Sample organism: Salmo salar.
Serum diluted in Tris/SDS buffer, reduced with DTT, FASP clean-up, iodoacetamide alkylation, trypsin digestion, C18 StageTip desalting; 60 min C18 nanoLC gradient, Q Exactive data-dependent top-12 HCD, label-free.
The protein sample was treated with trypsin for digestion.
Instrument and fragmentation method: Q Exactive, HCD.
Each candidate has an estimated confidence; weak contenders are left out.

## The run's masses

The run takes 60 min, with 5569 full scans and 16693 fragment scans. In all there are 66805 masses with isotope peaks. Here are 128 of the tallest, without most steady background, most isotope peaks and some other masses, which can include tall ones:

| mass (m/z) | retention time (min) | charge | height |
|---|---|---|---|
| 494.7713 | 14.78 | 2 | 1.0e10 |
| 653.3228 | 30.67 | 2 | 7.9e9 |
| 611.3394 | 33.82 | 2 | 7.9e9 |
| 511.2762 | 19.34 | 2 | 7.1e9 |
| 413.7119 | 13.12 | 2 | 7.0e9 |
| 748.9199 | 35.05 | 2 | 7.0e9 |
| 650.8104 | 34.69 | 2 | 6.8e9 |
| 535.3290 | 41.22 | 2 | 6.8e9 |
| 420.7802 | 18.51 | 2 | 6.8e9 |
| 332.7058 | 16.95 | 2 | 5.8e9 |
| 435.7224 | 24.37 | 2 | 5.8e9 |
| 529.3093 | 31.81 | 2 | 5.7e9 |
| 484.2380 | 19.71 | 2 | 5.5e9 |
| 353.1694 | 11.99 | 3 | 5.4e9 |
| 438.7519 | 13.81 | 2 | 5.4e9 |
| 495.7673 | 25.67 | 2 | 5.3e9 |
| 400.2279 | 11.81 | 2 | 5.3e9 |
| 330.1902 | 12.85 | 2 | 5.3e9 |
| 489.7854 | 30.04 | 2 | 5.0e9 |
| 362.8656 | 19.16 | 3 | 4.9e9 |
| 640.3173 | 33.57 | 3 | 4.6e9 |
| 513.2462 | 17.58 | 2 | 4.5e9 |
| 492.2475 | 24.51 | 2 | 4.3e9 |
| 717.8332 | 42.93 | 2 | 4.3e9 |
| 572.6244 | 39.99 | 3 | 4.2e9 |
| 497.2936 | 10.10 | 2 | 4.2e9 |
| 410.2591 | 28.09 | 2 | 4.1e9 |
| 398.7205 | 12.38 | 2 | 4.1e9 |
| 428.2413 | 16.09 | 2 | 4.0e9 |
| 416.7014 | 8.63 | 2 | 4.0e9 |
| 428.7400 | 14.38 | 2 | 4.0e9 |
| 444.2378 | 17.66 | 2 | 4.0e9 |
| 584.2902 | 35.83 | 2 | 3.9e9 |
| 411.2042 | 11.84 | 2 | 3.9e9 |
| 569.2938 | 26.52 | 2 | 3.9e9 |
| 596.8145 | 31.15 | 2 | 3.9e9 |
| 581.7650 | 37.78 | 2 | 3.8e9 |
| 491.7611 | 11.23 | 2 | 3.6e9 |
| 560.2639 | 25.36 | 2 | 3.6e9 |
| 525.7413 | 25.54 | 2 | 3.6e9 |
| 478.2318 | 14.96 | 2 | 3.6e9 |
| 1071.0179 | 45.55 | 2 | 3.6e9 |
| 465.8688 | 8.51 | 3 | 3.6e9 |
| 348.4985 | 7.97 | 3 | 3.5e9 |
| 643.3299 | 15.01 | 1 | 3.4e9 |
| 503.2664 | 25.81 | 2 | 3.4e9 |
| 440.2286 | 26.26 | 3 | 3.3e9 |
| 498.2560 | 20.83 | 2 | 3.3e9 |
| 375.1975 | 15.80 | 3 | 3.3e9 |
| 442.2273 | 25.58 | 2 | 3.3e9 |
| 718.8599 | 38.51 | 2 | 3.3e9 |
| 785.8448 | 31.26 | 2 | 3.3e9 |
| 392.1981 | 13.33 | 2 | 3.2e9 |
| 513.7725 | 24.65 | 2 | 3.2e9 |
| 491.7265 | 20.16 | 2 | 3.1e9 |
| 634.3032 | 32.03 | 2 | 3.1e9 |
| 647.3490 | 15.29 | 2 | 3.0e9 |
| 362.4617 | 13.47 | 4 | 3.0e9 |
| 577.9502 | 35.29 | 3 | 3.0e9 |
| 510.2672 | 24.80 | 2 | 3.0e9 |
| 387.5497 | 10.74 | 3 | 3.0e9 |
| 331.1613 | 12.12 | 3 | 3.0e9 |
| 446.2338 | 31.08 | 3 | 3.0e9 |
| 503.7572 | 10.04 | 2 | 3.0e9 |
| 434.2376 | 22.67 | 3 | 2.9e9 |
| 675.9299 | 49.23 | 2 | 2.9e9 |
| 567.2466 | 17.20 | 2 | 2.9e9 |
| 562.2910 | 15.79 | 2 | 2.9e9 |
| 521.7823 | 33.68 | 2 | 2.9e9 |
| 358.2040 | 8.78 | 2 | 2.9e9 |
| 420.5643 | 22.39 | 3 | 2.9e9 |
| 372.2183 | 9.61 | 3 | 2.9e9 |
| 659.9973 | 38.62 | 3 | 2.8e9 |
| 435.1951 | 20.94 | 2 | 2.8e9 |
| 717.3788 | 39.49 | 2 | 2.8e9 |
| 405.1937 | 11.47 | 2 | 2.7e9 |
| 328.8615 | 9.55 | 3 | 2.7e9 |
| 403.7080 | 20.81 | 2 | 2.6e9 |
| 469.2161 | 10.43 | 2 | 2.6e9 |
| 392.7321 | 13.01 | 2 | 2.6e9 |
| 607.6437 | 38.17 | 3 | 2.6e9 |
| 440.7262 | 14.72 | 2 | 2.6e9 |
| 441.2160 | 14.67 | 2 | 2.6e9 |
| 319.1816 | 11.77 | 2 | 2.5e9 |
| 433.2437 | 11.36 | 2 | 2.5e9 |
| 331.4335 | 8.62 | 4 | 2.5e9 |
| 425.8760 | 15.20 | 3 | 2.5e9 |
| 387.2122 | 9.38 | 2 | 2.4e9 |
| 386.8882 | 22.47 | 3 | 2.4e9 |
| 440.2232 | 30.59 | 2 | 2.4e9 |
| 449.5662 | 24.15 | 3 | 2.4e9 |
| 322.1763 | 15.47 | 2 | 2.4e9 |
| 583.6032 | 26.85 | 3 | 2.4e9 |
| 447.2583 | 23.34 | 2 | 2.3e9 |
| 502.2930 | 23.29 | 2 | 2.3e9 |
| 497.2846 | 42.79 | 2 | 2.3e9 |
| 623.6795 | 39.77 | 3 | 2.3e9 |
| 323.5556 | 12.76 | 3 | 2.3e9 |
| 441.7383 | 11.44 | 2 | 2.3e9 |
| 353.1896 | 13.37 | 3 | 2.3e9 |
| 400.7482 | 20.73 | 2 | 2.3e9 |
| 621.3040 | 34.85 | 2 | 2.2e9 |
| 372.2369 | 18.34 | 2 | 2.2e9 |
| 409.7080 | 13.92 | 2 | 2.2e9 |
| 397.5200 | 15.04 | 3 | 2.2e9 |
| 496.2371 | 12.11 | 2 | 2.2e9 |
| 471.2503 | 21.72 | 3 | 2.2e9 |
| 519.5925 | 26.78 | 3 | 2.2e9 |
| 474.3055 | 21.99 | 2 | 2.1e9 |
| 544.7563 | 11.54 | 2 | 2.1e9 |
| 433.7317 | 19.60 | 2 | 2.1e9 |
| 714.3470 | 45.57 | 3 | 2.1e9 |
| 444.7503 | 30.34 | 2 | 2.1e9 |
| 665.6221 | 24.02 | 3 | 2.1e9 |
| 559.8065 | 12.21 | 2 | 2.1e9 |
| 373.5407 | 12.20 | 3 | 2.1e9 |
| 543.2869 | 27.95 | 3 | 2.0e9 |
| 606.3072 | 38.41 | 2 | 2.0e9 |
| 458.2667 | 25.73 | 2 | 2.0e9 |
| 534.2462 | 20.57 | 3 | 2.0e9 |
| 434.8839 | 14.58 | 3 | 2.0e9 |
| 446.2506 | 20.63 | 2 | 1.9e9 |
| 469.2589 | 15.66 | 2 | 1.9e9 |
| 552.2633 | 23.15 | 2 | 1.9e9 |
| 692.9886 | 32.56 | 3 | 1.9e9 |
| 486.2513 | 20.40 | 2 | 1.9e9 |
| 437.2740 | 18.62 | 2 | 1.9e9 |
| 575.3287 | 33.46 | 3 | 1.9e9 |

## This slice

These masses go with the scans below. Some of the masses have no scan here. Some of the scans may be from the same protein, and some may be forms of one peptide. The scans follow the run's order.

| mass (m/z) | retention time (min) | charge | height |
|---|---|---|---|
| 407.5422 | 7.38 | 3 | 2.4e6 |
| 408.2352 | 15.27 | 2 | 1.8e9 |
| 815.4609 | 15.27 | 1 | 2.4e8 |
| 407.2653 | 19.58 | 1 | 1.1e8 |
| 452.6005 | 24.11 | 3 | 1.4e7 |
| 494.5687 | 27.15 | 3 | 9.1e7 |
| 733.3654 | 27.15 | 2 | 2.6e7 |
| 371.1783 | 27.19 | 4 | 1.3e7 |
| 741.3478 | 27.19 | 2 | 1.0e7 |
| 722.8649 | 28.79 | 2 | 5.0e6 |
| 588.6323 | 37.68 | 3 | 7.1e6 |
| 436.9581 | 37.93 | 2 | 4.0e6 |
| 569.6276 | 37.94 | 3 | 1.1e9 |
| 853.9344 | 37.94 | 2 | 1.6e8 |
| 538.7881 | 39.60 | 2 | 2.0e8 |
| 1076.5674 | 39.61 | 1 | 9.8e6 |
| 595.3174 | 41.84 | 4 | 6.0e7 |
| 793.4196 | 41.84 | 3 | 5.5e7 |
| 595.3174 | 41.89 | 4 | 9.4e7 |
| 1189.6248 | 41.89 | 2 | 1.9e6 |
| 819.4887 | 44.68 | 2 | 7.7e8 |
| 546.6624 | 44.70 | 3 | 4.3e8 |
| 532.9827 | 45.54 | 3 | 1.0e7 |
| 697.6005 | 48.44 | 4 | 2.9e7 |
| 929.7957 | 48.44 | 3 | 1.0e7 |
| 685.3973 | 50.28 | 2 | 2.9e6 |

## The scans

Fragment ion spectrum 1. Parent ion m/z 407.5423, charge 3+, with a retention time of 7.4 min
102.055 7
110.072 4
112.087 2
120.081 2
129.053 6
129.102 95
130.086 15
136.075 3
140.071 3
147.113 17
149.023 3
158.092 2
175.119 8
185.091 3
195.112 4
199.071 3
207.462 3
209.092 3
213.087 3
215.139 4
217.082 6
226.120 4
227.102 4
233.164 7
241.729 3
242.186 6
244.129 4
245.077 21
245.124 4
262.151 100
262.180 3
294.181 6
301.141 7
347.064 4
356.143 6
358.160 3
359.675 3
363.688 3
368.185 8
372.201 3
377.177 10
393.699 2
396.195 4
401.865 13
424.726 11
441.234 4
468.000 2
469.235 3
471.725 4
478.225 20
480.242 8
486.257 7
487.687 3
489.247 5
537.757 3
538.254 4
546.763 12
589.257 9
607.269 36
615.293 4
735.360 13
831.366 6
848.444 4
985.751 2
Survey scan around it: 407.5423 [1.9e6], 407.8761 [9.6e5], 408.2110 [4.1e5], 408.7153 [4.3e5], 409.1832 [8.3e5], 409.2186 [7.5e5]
First choice: KDELKETDSR [confident, 99%]
Protein: Leucine-rich repeat-containing protein DDB_G0290503 isoform X1 (LOC106569441, A0ABM3CUI0)
Peak assignments: 102.055 [immonium E], 112.087 [immonium R-NH3], 158.092 [y1-NH3], 175.119 [y1], 199.071 [internal-TD-H2O], 217.082 [internal-TD], 226.120 [b2-H2O], 227.102 [b2-NH3], 242.186 [internal-LK], 244.129 [b2], 245.077 [internal-DE], 245.124 [y2-NH3], 262.151 [y2], 356.143 [b3-NH3], 358.160 [internal-DEL], 359.675 [y6-NH3++], 363.688 [b6-NH3++], 368.185 [y6++], 372.201 [b6++], 377.177 [y3], 401.865 [precursor-NH3+++], 424.726 [y7++], 469.235 [b4-NH3], 471.725 [b8-NH3++], 478.225 [y4], 480.242 [b8++], 486.257 [b4], 489.247 [y8++], 537.757 [y9-H2O++], 538.254 [y9-NH3++], 546.763 [y9++], 589.257 [y5-H2O], 607.269 [y5], 735.360 [y6], 848.444 [y7]

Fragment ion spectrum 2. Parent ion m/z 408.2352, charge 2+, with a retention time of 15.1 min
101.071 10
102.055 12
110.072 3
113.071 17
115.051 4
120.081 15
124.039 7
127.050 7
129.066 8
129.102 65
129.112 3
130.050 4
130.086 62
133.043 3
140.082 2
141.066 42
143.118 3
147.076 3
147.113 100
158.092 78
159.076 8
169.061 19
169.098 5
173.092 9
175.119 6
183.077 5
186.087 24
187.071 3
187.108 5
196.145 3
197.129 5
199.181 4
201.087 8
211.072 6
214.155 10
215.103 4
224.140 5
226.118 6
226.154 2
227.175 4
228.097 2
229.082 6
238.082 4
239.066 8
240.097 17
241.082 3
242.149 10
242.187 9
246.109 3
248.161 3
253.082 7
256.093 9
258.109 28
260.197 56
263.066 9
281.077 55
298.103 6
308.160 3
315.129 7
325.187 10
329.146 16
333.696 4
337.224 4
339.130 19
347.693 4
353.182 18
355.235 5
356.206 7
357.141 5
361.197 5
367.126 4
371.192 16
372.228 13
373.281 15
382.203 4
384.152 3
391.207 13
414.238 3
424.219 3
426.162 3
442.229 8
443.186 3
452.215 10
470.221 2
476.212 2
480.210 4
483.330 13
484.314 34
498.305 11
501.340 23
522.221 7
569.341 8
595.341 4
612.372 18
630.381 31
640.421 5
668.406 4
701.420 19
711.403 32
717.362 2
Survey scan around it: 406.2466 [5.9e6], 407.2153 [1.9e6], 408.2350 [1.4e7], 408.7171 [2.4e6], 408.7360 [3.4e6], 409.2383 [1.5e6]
First choice: NAEQILK [confident, 99%]
Protein: Leucine-rich repeat-containing protein DDB_G0290503 isoform X1 (LOC106569441, A0ABM3CUI0)
Peak assignments: 101.071 [immonium Q], 102.055 [immonium E], 129.102 [y1-H2O], 130.086 [y1-NH3], 147.113 [y1], 158.092 [a2], 169.061 [b2-NH3], 173.092 [internal-AE-CO], 183.077 [internal-AE-H2O], 186.087 [b2], 199.181 [internal-IL-CO], 201.087 [internal-AE], 214.155 [internal-QI-CO], 227.175 [internal-IL], 240.097 [internal-EQ-H2O], 242.149 [internal-QI], 242.187 [y2-H2O], 258.109 [internal-EQ], 260.197 [y2], 298.103 [b3-NH3], 315.129 [b3], 329.146 [internal-AEQ], 353.182 [internal-EQI-H2O], 355.235 [internal-QIL], 371.192 [internal-EQI], 373.281 [y3], 426.162 [b4-NH3], 442.229 [internal-AEQI], 443.186 [b4], 483.330 [y4-H2O], 484.314 [y4-NH3], 501.340 [y4], 612.372 [y5-H2O], 630.381 [y5], 701.420 [y6]

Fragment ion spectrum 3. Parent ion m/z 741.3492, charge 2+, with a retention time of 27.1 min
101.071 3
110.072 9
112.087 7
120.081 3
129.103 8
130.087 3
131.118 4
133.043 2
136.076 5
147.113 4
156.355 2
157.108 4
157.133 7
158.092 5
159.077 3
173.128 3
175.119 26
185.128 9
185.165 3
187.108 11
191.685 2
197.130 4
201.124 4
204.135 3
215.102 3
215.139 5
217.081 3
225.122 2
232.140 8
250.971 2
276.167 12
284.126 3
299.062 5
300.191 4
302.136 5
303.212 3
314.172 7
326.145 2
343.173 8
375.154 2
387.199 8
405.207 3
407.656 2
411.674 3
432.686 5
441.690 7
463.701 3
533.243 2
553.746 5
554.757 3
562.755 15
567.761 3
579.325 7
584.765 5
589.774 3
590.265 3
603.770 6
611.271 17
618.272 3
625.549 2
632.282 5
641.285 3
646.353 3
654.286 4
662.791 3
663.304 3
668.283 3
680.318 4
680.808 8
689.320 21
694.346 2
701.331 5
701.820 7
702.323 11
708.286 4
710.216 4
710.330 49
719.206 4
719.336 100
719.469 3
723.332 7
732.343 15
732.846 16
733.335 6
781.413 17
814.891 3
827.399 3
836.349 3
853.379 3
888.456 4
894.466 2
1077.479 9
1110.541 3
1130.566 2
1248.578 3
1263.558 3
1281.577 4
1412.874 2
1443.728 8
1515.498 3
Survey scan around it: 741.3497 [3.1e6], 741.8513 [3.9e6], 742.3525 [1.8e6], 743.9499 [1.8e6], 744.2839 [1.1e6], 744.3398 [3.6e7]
First choice: IAELENQLQETR plus a calcium ion in place of two protons (+37.947 Da), site not determined [probable, 90%]
Protein: Leucine-rich repeat-containing protein DDB_G0290503 isoform X1 (LOC106569441, A0ABM3CUI0)
Peak assignments: 101.071 [immonium Q], 112.087 [immonium R-NH3], 157.108 [y1-H2O], 157.133 [a2], 158.092 [y1-NH3], 175.119 [y1], 185.128 [b2], 276.167 [y2], 314.172 [b3], 387.199 [y3-H2O], 405.207 [y3], 584.765 [y9++], 646.353 [y5], 708.286 [b6], 732.343 [precursor-H2O++], 732.846 [precursor-NH3++], 836.349 [b7], 888.456 [y7], 1077.479 [b9]

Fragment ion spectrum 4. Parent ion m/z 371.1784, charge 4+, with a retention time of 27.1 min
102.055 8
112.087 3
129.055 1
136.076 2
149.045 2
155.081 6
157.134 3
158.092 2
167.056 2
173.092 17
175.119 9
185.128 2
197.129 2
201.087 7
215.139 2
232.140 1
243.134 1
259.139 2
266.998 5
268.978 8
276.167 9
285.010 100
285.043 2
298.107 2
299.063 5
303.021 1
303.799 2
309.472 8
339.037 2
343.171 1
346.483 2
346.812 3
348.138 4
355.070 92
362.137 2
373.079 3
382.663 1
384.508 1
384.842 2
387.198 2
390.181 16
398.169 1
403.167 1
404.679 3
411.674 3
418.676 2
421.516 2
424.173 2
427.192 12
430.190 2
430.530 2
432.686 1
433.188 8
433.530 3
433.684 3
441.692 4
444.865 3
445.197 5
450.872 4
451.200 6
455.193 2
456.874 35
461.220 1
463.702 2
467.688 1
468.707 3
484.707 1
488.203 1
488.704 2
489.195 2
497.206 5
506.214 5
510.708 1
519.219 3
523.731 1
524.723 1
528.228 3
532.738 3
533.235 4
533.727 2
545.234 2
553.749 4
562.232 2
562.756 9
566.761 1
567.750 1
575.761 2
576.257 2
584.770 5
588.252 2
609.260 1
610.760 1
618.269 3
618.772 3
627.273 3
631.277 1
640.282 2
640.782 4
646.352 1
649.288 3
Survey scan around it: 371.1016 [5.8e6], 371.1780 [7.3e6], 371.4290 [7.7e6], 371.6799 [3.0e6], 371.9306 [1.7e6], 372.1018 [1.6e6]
First choice: IAELENQLQETR with a calcium ion in place of two protons (+37.947 Da) (unlocalised) [possible, 40%] / something else [possible, 60%]
Protein: Leucine-rich repeat-containing protein DDB_G0290503 isoform X1 (LOC106569441, A0ABM3CUI0), if the peptide is right
Peak assignments: 102.055 [immonium E], 112.087 [immonium R-NH3], 157.134 [a2], 158.092 [y1-NH3], 175.119 [y1], 185.128 [b2], 259.139 [y2-NH3], 276.167 [y2], 387.198 [y3-H2O], 519.219 [y8-H2O++], 528.228 [y8++], 575.761 [y9-H2O++], 576.257 [y9-NH3++], 584.770 [y9++], 640.282 [y10-H2O++], 640.782 [y10-NH3++], 646.352 [y5], 649.288 [y10++]

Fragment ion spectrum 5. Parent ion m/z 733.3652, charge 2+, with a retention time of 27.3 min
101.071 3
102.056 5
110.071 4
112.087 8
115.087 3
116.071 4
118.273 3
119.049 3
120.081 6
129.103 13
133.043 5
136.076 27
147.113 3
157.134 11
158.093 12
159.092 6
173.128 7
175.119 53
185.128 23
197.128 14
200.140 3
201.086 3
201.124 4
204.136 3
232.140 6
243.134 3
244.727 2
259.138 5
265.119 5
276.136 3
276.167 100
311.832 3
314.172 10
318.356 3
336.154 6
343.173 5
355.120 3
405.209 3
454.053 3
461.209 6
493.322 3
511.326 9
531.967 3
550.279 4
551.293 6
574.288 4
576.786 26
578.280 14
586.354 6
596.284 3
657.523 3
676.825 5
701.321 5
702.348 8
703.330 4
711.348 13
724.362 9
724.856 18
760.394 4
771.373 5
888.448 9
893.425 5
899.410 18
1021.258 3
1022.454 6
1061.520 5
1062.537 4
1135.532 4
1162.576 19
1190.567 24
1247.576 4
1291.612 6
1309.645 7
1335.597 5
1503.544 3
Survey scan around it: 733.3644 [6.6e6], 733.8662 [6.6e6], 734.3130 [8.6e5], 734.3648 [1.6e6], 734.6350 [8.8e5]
Against scan 3, the neutral mass is about 15.97 Da lighter. The peaks in common include that scan's b2, b3, y1, y2, y3 and y7. Moved by the same mass, divided by the ion's charge: that scan's b9 to 1061.520, y9++ to 576.786.
First choice: IAELENQLQETR and a sodium ion in place of a proton (+21.982 Da), position not fixed by the fragments [probable, 90%]
Protein: Leucine-rich repeat-containing protein DDB_G0290503 isoform X1 (LOC106569441, A0ABM3CUI0)
Peak assignments: 101.071 [immonium Q], 102.056 [immonium E], 112.087 [immonium R-NH3], 157.134 [a2], 158.093 [y1-NH3], 175.119 [y1], 185.128 [b2], 201.086 [internal-AE], 243.134 [internal-EL], 259.138 [y2-NH3], 276.167 [y2], 314.172 [b3], 405.209 [y3], 576.786 [y9++], 578.280 [b5], 676.825 [y11++], 724.362 [precursor-H2O++], 724.856 [precursor-NH3++], 888.448 [y7], 1022.454 [y8-NH3], 1061.520 [b9], 1135.532 [y9-NH3], 1162.576 [a10], 1190.567 [b10], 1291.612 [b11]

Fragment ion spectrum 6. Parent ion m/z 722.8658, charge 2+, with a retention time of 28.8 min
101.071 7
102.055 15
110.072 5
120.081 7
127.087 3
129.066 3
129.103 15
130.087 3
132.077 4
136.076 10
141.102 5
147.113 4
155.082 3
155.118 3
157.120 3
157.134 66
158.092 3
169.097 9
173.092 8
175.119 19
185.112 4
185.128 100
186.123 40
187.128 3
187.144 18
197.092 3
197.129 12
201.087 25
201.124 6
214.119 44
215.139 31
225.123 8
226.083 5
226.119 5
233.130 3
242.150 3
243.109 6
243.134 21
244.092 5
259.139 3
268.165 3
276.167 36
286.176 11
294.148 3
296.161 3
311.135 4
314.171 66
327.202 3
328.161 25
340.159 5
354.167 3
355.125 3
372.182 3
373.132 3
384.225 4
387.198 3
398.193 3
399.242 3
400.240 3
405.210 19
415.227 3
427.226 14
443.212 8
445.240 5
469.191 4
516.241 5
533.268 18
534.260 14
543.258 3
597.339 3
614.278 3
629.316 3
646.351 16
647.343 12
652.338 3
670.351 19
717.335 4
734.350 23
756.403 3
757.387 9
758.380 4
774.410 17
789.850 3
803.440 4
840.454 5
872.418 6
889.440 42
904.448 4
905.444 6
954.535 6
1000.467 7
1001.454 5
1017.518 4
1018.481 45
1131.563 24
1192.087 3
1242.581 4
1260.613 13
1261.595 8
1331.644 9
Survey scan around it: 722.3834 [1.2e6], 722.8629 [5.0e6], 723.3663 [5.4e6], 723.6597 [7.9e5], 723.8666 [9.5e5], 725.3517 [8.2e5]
Compared with scan 5, the neutral mass is about 21.00 Da lighter. Recurring here: that scan's b2, b3, y1, y2 and y3.
First choice: IAELEN[Deamidated]QLQETR [confident, 99%]
Protein: Leucine-rich repeat-containing protein DDB_G0290503 isoform X1 (LOC106569441, A0ABM3CUI0)
Peak assignments: 101.071 [immonium Q], 102.055 [immonium E], 157.134 [a2], 158.092 [y1-NH3], 173.092 [internal-AE-CO], 175.119 [y1], 185.128 [b2], 201.087 [internal-AE], 215.139 [internal-EL-CO], 225.123 [internal-EL-H2O], 242.150 [internal-QL], 243.134 [internal-EL], 244.092 [internal-N[Deamidated]Q], 259.139 [y2-NH3], 276.167 [y2], 286.176 [a3], 296.161 [b3-H2O], 314.171 [b3], 387.198 [y3-H2O], 405.210 [y3], 443.212 [internal-AELE], 516.241 [y4-NH3], 533.268 [y4], 646.351 [y5], 756.403 [y6-H2O], 757.387 [y6-NH3], 774.410 [y6], 872.418 [y7-NH3], 889.440 [y7], 1000.467 [y8-H2O], 1001.454 [y8-NH3], 1018.481 [y8], 1131.563 [y9], 1260.613 [y10], 1331.644 [y11]

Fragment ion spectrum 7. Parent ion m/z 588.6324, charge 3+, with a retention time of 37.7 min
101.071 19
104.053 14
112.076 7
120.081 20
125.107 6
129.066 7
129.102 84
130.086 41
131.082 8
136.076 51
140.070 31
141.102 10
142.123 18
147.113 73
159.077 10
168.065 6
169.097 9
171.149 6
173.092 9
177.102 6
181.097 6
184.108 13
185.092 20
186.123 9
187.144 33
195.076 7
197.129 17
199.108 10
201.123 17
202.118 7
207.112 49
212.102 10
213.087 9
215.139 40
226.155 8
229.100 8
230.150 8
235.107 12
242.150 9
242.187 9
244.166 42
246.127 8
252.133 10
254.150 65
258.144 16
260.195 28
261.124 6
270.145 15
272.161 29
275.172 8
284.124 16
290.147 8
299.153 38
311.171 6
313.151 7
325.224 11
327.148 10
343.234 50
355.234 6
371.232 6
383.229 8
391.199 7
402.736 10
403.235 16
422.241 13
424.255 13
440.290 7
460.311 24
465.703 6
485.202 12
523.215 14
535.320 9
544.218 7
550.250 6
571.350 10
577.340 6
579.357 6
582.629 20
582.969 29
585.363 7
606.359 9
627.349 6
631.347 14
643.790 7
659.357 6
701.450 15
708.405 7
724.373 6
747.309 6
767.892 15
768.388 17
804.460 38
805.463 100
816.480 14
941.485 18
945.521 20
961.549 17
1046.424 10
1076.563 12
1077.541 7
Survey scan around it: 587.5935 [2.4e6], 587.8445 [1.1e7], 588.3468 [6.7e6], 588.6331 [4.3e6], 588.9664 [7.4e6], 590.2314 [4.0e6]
First choice: QTSADK[Carbamidomethyl]MEDLQSLLK [likely, 75%] / something else [unlikely, 25%]
Protein: Leucine-rich repeat-containing protein DDB_G0290503 isoform X1 (LOC106569441, A0ABM3CUI0), if the peptide is right
Peak assignments: 101.071 [a1], 104.053 [immonium M], 129.102 [y1-H2O], 130.086 [y1-NH3], 147.113 [y1], 187.144 [y3++], 202.118 [a2], 212.102 [b2-H2O], 213.087 [b2-NH3], 242.187 [y2-H2O], 260.195 [y2], 460.311 [y4], 465.703 [b8-H2O++], 485.202 [b5-H2O], 523.215 [b9-H2O++], 571.350 [y5-NH3], 582.629 [precursor-H2O+++], 582.969 [precursor-H2O+++ isotope], 631.347 [y10++], 643.790 [b11-H2O++], 701.450 [y6], 724.373 [y12++], 767.892 [y13++], 768.388 [y13++ isotope], 816.480 [y7], 945.521 [y8], 1076.563 [y9]

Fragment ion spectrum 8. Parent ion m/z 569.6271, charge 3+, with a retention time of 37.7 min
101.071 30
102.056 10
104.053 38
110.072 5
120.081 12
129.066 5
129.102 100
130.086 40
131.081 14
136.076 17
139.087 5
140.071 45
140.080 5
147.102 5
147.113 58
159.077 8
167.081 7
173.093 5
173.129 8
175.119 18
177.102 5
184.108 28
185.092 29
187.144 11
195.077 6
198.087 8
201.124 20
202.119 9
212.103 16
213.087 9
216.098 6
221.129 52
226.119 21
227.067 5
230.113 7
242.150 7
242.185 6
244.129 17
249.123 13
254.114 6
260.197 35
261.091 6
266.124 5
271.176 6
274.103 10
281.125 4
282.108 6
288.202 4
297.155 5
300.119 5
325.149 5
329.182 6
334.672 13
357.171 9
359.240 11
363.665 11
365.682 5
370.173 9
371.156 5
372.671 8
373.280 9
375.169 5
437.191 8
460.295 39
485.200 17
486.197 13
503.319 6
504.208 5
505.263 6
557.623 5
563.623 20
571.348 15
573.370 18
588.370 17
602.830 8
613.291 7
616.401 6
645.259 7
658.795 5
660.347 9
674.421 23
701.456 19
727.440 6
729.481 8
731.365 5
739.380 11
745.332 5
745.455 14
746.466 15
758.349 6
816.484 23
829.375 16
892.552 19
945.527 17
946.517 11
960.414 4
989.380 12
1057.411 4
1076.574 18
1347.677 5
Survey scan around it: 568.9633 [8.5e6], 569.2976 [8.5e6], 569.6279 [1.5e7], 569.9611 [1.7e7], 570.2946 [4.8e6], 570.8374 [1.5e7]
First choice: QTSADKMEDLQSLLK [confident, 99%]
Protein: Leucine-rich repeat-containing protein DDB_G0290503 isoform X1 (LOC106569441, A0ABM3CUI0)
Peak assignments: 101.071 [a1], 102.056 [immonium E], 104.053 [immonium M], 129.102 [y1-H2O], 130.086 [y1-NH3], 147.113 [y1], 187.144 [y3++], 202.119 [a2], 212.103 [b2-H2O], 213.087 [b2-NH3], 230.113 [b2], 242.185 [y2-H2O], 260.197 [y2], 274.103 [internal-SAD], 300.119 [b3-NH3], 329.182 [internal-LQS], 370.173 [b4-H2O], 371.156 [b4-NH3], 372.671 [b7-H2O++], 373.280 [y3], 375.169 [internal-DKM], 437.191 [b8-H2O++], 485.200 [b5-H2O], 504.208 [internal-DKME], 563.623 [precursor-H2O+++], 571.348 [y5-NH3], 588.370 [y5], 602.830 [y10++], 613.291 [b6-H2O], 658.795 [b12-H2O++], 660.347 [y11++], 701.456 [y6], 739.380 [y13++], 816.484 [y7], 945.527 [y8], 989.380 [b9-NH3], 1076.574 [y9]

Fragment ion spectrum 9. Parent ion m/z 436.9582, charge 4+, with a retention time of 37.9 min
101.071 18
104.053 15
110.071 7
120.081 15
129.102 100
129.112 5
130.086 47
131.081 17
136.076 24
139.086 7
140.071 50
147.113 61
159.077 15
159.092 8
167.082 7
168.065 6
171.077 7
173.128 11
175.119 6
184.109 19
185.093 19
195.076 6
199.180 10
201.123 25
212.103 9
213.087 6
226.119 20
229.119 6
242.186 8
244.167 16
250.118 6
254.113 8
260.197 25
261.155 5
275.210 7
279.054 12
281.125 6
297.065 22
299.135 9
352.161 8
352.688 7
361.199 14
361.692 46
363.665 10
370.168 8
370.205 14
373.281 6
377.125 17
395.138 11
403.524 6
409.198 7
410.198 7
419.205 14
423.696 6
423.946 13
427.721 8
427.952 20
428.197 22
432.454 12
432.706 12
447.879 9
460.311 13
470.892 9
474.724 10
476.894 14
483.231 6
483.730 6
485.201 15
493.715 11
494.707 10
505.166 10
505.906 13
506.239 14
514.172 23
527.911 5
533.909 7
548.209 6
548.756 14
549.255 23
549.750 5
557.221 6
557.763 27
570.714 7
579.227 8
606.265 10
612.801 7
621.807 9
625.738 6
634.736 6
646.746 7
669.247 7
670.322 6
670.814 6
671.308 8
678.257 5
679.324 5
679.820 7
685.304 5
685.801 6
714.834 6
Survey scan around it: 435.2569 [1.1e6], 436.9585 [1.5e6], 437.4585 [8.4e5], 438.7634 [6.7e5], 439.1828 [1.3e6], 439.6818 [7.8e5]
Relative to scan 8, this peptide measures about 37.94 Da heavier. Recurring here: scan 8's y1, y2 and y3. Shifted by that mass, divided by the ion's charge: scan 8's y10++ to 621.807, y11++ to 679.324.
First choice: QTSADKMEDLQSLLK plus a calcium ion in place of two protons (+37.947 Da), site not determined [probable, 90%]
Protein: Leucine-rich repeat-containing protein DDB_G0290503 isoform X1 (LOC106569441, A0ABM3CUI0)
Peak assignments: 101.071 [a1], 104.053 [immonium M], 129.102 [y1-H2O], 130.086 [y1-NH3], 147.113 [y1], 212.103 [b2-H2O], 213.087 [b2-NH3], 242.186 [y2-H2O], 260.197 [y2], 299.135 [b3-H2O], 370.168 [b4-H2O], 373.281 [y3], 419.205 [y7-NH3++], 427.721 [y7++], 432.454 [precursor-H2O++++], 432.706 [precursor-NH3++++], 460.311 [y4], 476.894 [y12+++], 483.231 [y8-H2O++], 483.730 [y8-NH3++], 485.201 [b5-H2O], 505.906 [y13+++], 506.239 [y13+++ isotope], 514.172 [b9-NH3++], 548.756 [y9-H2O++], 549.255 [y9-NH3++], 557.763 [y9++], 570.714 [b10-NH3++], 579.227 [b10++], 612.801 [y10-H2O++], 621.807 [y10++], 634.736 [b11-NH3++], 670.322 [y11-H2O++], 670.814 [y11-NH3++], 678.257 [b12-NH3++], 679.324 [y11++], 679.820 [y11++ isotope], 714.834 [y12++]

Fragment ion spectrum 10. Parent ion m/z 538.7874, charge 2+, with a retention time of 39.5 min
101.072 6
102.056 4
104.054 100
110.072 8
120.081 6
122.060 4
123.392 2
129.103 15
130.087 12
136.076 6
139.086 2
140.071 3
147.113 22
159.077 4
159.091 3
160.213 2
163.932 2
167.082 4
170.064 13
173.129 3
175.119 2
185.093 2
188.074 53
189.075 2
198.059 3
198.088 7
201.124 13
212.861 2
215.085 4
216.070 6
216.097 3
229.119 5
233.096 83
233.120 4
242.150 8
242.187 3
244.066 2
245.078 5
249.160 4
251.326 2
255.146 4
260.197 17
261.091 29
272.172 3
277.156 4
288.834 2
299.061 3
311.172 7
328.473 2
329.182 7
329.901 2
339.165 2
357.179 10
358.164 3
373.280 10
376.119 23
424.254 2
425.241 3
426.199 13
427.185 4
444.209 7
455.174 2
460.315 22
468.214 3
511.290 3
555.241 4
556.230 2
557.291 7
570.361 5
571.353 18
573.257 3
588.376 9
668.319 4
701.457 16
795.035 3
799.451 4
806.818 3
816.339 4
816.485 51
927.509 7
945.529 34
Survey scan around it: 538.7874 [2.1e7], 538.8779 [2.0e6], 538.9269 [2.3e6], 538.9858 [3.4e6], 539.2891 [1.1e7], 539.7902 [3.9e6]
Compared with scan 8, the neutral mass is about 630.30 Da lighter. Recurring here: scan 8's y1, y2, y3, y5, y6, y7 and y8.
First choice: MEDLQSLLK [confident, 99%]
Protein: Leucine-rich repeat-containing protein DDB_G0290503 isoform X1 (LOC106569441, A0ABM3CUI0)
Peak assignments: 101.072 [immonium Q], 102.056 [immonium E], 104.054 [immonium M], 129.103 [y1-H2O], 130.087 [y1-NH3], 147.113 [y1], 173.129 [internal-SL-CO], 198.088 [internal-QS-H2O], 201.124 [internal-SL], 216.097 [internal-QS], 229.119 [internal-DL], 233.096 [a2], 242.150 [internal-LQ], 242.187 [y2-H2O], 245.078 [internal-ED], 260.197 [y2], 261.091 [b2], 311.172 [internal-LQS-H2O], 329.182 [internal-LQS], 357.179 [internal-DLQ], 358.164 [internal-EDL], 373.280 [y3], 376.119 [b3], 444.209 [internal-DLQS], 460.315 [y4], 570.361 [y5-H2O], 588.376 [y5], 701.457 [y6], 799.451 [y7-NH3], 816.485 [y7], 927.509 [y8-H2O], 945.529 [y8]

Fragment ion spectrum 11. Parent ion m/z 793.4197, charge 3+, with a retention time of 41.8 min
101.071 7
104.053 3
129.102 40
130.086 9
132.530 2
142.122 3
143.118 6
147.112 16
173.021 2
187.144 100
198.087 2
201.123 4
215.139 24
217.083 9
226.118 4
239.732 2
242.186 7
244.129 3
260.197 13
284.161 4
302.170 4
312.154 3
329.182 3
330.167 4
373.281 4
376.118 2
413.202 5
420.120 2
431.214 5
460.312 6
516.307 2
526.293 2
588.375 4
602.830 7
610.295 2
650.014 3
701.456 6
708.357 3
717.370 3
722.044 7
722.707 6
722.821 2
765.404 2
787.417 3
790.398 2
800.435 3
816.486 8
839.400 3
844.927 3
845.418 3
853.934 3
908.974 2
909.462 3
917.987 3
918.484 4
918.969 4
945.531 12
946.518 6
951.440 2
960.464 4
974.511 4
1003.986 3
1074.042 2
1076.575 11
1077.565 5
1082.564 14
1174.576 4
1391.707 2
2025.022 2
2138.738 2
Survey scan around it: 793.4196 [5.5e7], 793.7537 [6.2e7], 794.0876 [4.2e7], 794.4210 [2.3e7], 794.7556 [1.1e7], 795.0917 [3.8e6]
Compared with scan 8, this peptide measures about 671.38 Da heavier. Shared peaks include scan 8's y3, y3++, y5, y6, y7, y8, y9 and y10++.
First choice: TLSELKQTSADKMEDLQSLLK [confident, 99%]
Protein: Leucine-rich repeat-containing protein DDB_G0290503 isoform X1 (LOC106569441, A0ABM3CUI0)
Peak assignments: 101.071 [immonium Q], 104.053 [immonium M], 129.102 [y1-H2O], 130.086 [y1-NH3], 147.112 [y1], 187.144 [y3++], 201.123 [internal-LS], 215.139 [b2], 217.083 [internal-SE], 242.186 [y2-H2O], 244.129 [internal-DK], 260.197 [y2], 284.161 [b3-H2O], 302.170 [b3], 312.154 [internal-LSE-H2O], 329.182 [internal-LQS], 330.167 [internal-LSE], 373.281 [y3], 376.118 [internal-MED], 413.202 [b4-H2O], 431.214 [b4], 460.312 [y4], 526.293 [b5-H2O], 588.375 [y5], 602.830 [y10++], 701.456 [y6], 708.357 [b13-H2O++], 717.370 [b13++], 722.044 [y19+++], 787.417 [precursor-H2O+++], 816.486 [y7], 839.400 [b15++], 844.927 [y15-H2O++], 845.418 [y15-NH3++], 853.934 [y15++], 908.974 [y16-H2O++], 909.462 [y16-NH3++], 917.987 [y16++], 918.484 [y16++ isotope], 945.531 [y8], 974.511 [y17++], 1074.042 [y19-NH3++], 1076.575 [y9], 1082.564 [y19++], 1174.576 [b11]

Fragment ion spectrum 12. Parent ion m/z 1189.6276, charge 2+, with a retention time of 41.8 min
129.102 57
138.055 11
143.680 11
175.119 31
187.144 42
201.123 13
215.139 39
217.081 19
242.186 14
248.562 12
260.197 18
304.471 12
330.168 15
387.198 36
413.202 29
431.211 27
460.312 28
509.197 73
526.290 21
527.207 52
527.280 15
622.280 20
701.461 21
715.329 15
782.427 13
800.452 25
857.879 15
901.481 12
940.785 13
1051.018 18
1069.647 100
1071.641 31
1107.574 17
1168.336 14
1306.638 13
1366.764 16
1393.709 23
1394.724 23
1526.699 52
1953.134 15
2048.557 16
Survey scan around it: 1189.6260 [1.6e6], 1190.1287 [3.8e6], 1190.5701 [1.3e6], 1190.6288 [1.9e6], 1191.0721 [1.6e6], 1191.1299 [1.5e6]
Same neutral mass as scan 11, in a different charge state and at about the same time. Recurring here: that scan's b2, b4, y2, y4 and y6.
First choice: TLSELKQTSADKMEDLQSLLK [probable, 90%]
Protein: Leucine-rich repeat-containing protein DDB_G0290503 isoform X1 (LOC106569441, A0ABM3CUI0)
Peak assignments: 129.102 [y1-H2O], 187.144 [a2], 215.139 [b2], 242.186 [y2-H2O], 260.197 [y2], 330.168 [internal-LSE], 413.202 [b4-H2O], 431.211 [b4], 460.312 [y4], 526.290 [b5-H2O], 701.461 [y6], 800.452 [b7], 1051.018 [b19-H2O++], 1107.574 [b20-H2O++]

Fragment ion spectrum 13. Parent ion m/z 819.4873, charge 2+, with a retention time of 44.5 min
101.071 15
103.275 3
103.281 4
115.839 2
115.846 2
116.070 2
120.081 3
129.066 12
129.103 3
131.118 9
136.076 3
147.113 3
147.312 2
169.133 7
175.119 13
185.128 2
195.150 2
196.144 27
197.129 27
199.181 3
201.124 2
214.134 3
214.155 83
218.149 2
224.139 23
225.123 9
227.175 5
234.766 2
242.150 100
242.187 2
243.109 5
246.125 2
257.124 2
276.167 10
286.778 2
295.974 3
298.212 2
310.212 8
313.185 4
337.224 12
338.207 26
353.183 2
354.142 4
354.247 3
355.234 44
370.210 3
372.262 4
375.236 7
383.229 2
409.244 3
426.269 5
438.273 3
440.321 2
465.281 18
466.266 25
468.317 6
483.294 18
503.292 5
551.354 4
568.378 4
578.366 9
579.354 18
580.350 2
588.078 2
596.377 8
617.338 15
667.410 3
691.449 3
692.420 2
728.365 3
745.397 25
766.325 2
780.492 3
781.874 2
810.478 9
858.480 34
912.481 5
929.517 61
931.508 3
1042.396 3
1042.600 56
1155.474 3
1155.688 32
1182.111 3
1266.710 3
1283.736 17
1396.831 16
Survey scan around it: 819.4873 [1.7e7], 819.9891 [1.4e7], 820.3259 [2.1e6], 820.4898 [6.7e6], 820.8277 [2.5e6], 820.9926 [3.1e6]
First choice: QILQIIALQNQVTR [confident, 99%]
Protein: Leucine-rich repeat-containing protein DDB_G0290503 isoform X1 (LOC106569441, A0ABM3CUI0)
Peak assignments: 101.071 [a1], 175.119 [y1], 185.128 [internal-IA], 199.181 [internal-IL-CO], 201.124 [internal-VT], 214.155 [a2], 224.139 [b2-H2O], 225.123 [b2-NH3], 227.175 [internal-IL], 242.150 [b2], 243.109 [internal-QN], 276.167 [y2], 298.212 [internal-IIA], 313.185 [internal-ALQ], 337.224 [b3-H2O], 338.207 [b3-NH3], 355.234 [b3], 375.236 [y3], 426.269 [internal-QIIA], 465.281 [b4-H2O], 466.266 [b4-NH3], 468.317 [internal-ILQI], 483.294 [b4], 503.292 [y4], 568.378 [a5], 578.366 [b5-H2O], 579.354 [b5-NH3], 596.377 [b5], 617.338 [y5], 691.449 [b6-H2O], 728.365 [y6-NH3], 745.397 [y6], 780.492 [b7], 810.478 [precursor-H2O++], 858.480 [y7], 929.517 [y8], 1042.600 [y9], 1155.688 [y10], 1266.710 [y11-NH3], 1283.736 [y11], 1396.831 [y12]

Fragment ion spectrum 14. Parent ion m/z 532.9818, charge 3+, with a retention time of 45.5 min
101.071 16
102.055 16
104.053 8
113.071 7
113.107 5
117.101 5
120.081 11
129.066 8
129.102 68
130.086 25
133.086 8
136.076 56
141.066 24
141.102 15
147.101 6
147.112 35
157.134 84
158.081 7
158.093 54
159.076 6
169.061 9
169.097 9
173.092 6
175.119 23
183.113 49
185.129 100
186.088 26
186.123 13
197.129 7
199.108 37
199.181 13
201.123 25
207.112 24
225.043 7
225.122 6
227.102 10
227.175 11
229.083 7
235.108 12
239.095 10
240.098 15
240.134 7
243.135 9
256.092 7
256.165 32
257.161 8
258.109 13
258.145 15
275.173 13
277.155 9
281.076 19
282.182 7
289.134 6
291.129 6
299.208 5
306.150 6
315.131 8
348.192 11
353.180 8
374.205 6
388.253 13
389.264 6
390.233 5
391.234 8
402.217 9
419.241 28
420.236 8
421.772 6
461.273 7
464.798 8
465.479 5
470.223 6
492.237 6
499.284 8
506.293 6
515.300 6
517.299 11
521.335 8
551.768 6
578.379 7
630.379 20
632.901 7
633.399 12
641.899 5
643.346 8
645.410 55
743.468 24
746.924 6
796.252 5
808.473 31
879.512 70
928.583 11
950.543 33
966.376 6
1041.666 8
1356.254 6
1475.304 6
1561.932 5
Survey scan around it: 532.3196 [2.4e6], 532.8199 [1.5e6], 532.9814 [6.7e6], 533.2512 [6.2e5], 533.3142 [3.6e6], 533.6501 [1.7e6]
Relative to scan 2, this peptide measures about 781.47 Da heavier. Shared peaks include that scan's b2, b3 and y1. Moved by the same mass: scan 2's y2 to 1041.666 (y8 here).
First choice: NAEQILK[Carbamidomethyl]IIELQK [probable, 90%]
Protein: Leucine-rich repeat-containing protein DDB_G0290503 isoform X1 (LOC106569441, A0ABM3CUI0)
Peak assignments: 101.071 [immonium Q], 102.055 [immonium E], 129.102 [y1-H2O], 130.086 [y1-NH3], 147.112 [y1], 158.093 [a2], 169.061 [b2-NH3], 186.088 [b2], 257.161 [y2-H2O], 258.145 [y2-NH3], 275.173 [y2], 315.131 [b3], 388.253 [y3], 464.798 [y7++], 499.284 [y4-H2O], 517.299 [y4], 521.335 [y8++], 630.379 [y5], 632.901 [y10-H2O++], 633.399 [y10-NH3++], 641.899 [y10++], 743.468 [y6], 928.583 [y7], 950.543 [b8-NH3], 1041.666 [y8]

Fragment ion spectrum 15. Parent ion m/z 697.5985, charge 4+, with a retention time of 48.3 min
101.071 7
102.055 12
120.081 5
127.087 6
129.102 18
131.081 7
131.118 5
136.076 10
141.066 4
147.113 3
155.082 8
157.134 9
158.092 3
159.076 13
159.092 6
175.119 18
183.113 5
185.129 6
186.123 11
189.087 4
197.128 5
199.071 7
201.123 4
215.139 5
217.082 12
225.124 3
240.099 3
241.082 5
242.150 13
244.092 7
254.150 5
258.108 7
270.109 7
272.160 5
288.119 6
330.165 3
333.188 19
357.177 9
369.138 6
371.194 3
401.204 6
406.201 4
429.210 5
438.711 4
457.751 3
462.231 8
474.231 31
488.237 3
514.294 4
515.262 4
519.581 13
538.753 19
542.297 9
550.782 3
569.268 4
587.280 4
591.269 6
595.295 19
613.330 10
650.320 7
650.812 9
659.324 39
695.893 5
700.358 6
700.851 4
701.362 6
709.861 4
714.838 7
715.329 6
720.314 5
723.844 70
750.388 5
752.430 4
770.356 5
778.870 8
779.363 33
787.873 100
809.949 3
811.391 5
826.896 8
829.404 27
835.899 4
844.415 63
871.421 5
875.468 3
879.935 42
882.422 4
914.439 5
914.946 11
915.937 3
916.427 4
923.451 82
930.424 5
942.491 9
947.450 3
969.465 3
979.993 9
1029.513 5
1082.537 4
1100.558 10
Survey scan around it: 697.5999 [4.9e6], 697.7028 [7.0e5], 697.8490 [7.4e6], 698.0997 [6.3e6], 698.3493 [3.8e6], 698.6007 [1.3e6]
First choice: GKNEIASEISALQEQLEAREEESAR [confident, 99%]
Protein: Leucine-rich repeat-containing protein DDB_G0290503 isoform X1 (LOC106569441, A0ABM3CUI0)
Peak assignments: 101.071 [immonium Q], 102.055 [immonium E], 131.081 [internal-AS-CO], 141.066 [internal-AS-H2O], 157.134 [internal-IA-CO], 158.092 [y1-NH3], 159.076 [internal-AS], 175.119 [y1], 183.113 [internal-IS-H2O], 185.129 [internal-IA], 186.123 [b2], 189.087 [internal-SE-CO], 199.071 [internal-SE-H2O], 201.123 [internal-IS], 217.082 [internal-SE], 240.099 [internal-QE-H2O], 242.150 [internal-LQ], 244.092 [internal-NE], 254.150 [internal-IAS-H2O], 258.108 [internal-QE], 270.109 [internal-ASE-H2O], 272.160 [internal-IAS], 288.119 [internal-ASE], 330.165 [internal-SEI], 333.188 [y3], 357.177 [internal-NEI], 371.194 [internal-LQE], 401.204 [internal-EIAS], 406.201 [b8-H2O++], 429.210 [b4], 438.711 [y7++], 462.231 [y4], 474.231 [y8++], 515.262 [b10++], 538.753 [y9++], 542.297 [b5], 550.782 [b11++], 591.269 [y5], 595.295 [y10++], 613.330 [b6], 650.320 [y11-H2O++], 650.812 [y11-NH3++], 659.324 [y11++], 700.358 [b7], 714.838 [y12-H2O++], 715.329 [y12-NH3++], 720.314 [y6], 723.844 [y12++], 778.870 [y13-H2O++], 779.363 [y13-NH3++], 787.873 [y13++], 811.391 [b8-H2O], 829.404 [b8], 835.899 [y14-NH3++], 844.415 [y14++], 871.421 [y15-NH3++], 879.935 [y15++], 914.439 [y16-H2O++], 914.946 [y16-NH3++], 923.451 [y16++], 930.424 [y8-NH3], 942.491 [b9], 947.450 [y8], 979.993 [y17++], 1029.513 [b10], 1100.558 [b11]

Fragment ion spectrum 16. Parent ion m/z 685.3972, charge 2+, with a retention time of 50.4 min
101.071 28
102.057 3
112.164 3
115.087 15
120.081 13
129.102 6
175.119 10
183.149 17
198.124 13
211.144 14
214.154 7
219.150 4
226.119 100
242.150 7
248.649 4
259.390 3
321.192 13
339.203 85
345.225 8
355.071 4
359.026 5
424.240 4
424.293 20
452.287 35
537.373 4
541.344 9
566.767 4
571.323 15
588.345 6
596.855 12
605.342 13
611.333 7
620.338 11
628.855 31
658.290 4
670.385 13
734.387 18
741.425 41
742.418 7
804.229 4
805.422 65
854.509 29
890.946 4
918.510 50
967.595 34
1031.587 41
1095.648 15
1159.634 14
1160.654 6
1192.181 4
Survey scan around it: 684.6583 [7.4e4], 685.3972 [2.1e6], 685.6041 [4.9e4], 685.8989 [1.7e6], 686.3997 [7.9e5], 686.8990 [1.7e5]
First choice: IPQLIAEIM[Oxidation]GLR [confident, 99%]
Protein: Leucine-rich repeat-containing protein DDB_G0290503 isoform X1 (LOC106569441, A0ABM3CUI0)
Peak assignments: 101.071 [immonium Q], 175.119 [y1], 183.149 [a2], 198.124 [internal-PQ-CO], 211.144 [b2], 214.154 [internal-QL-CO], 226.119 [internal-PQ], 242.150 [internal-QL], 321.192 [b3-H2O], 339.203 [b3], 345.225 [y3], 424.293 [a4], 452.287 [b4], 541.344 [y5-CH4SO], 571.323 [y10-H2O++], 596.855 [y11-CH4SO++], 605.342 [y5], 620.338 [y11-NH3++], 628.855 [y11++], 670.385 [y6-CH4SO], 734.387 [y6], 741.425 [y7-CH4SO], 805.422 [y7], 854.509 [y8-CH4SO], 918.510 [y8], 967.595 [y9-CH4SO], 1031.587 [y9], 1095.648 [y10-CH4SO], 1159.634 [y10]

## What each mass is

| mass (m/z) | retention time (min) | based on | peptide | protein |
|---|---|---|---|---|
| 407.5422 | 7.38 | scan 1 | KDELKETDSR | Leucine-rich repeat-containing protein DDB_G0290503 isoform X1 (A0ABM3CUI0) |
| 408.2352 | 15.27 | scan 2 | NAEQILK | Leucine-rich repeat-containing protein DDB_G0290503 isoform X1 (A0ABM3CUI0) |
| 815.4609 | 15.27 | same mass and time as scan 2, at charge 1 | NAEQILK | Leucine-rich repeat-containing protein DDB_G0290503 isoform X1 (A0ABM3CUI0) |
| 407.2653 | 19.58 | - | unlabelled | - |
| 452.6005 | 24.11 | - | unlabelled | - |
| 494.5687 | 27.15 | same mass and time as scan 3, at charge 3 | IAELENQLQETR with a calcium ion in place of two protons (+37.947 Da) (unlocalised) | Leucine-rich repeat-containing protein DDB_G0290503 isoform X1 (A0ABM3CUI0) |
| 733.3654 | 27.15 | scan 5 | IAELENQLQETR with a sodium ion in place of a proton (+21.982 Da) (unlocalised) | Leucine-rich repeat-containing protein DDB_G0290503 isoform X1 (A0ABM3CUI0) |
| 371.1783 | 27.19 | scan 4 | IAELENQLQETR plus a calcium ion in place of two protons (+37.947 Da), site not determined (only a guess) | Leucine-rich repeat-containing protein DDB_G0290503 isoform X1 (A0ABM3CUI0), if the peptide is right |
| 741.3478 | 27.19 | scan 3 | IAELENQLQETR plus a calcium ion in place of two protons (+37.947 Da), site not determined | Leucine-rich repeat-containing protein DDB_G0290503 isoform X1 (A0ABM3CUI0) |
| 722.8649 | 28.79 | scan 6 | IAELEN[Deamidated]QLQETR | Leucine-rich repeat-containing protein DDB_G0290503 isoform X1 (A0ABM3CUI0) |
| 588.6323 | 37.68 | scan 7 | QTSADK[Carbamidomethyl]MEDLQSLLK (uncertain) | Leucine-rich repeat-containing protein DDB_G0290503 isoform X1 (A0ABM3CUI0), if the peptide is right |
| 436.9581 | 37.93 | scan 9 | QTSADKMEDLQSLLK with a calcium ion in place of two protons (+37.947 Da) (unlocalised) | Leucine-rich repeat-containing protein DDB_G0290503 isoform X1 (A0ABM3CUI0) |
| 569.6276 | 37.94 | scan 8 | QTSADKMEDLQSLLK | Leucine-rich repeat-containing protein DDB_G0290503 isoform X1 (A0ABM3CUI0) |
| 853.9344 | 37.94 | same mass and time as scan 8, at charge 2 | QTSADKMEDLQSLLK | Leucine-rich repeat-containing protein DDB_G0290503 isoform X1 (A0ABM3CUI0) |
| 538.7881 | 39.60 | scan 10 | MEDLQSLLK | Leucine-rich repeat-containing protein DDB_G0290503 isoform X1 (A0ABM3CUI0) |
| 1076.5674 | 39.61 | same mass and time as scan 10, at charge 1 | MEDLQSLLK | Leucine-rich repeat-containing protein DDB_G0290503 isoform X1 (A0ABM3CUI0) |
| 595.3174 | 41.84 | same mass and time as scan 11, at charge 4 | TLSELKQTSADKMEDLQSLLK | Leucine-rich repeat-containing protein DDB_G0290503 isoform X1 (A0ABM3CUI0) |
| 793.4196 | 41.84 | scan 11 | TLSELKQTSADKMEDLQSLLK | Leucine-rich repeat-containing protein DDB_G0290503 isoform X1 (A0ABM3CUI0) |
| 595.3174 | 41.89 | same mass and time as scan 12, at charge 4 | TLSELKQTSADKMEDLQSLLK | Leucine-rich repeat-containing protein DDB_G0290503 isoform X1 (A0ABM3CUI0) |
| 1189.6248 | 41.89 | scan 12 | TLSELKQTSADKMEDLQSLLK | Leucine-rich repeat-containing protein DDB_G0290503 isoform X1 (A0ABM3CUI0) |
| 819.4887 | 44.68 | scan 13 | QILQIIALQNQVTR | Leucine-rich repeat-containing protein DDB_G0290503 isoform X1 (A0ABM3CUI0) |
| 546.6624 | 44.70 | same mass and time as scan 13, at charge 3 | QILQIIALQNQVTR | Leucine-rich repeat-containing protein DDB_G0290503 isoform X1 (A0ABM3CUI0) |
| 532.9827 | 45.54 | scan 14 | NAEQILK[Carbamidomethyl]IIELQK | Leucine-rich repeat-containing protein DDB_G0290503 isoform X1 (A0ABM3CUI0) |
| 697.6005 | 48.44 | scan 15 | GKNEIASEISALQEQLEAREEESAR | Leucine-rich repeat-containing protein DDB_G0290503 isoform X1 (A0ABM3CUI0) |
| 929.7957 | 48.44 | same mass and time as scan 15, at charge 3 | GKNEIASEISALQEQLEAREEESAR | Leucine-rich repeat-containing protein DDB_G0290503 isoform X1 (A0ABM3CUI0) |
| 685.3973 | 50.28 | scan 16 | IPQLIAEIM[Oxidation]GLR | Leucine-rich repeat-containing protein DDB_G0290503 isoform X1 (A0ABM3CUI0) |

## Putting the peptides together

- Scans 1, 2, 3, 5, 6, 8, 9, 10, 11, 12, 13, 14, 15 and 16: 10 peptides of Leucine-rich repeat-containing protein DDB_G0290503 isoform X1 (LOC106569441, A0ABM3CUI0). These scans cover residues 908-921, 937-948, 955-976, 985-1005, 1025-1037 and 1049-1073 of its 2322 residues. Scans 4 and 7 may belong here too.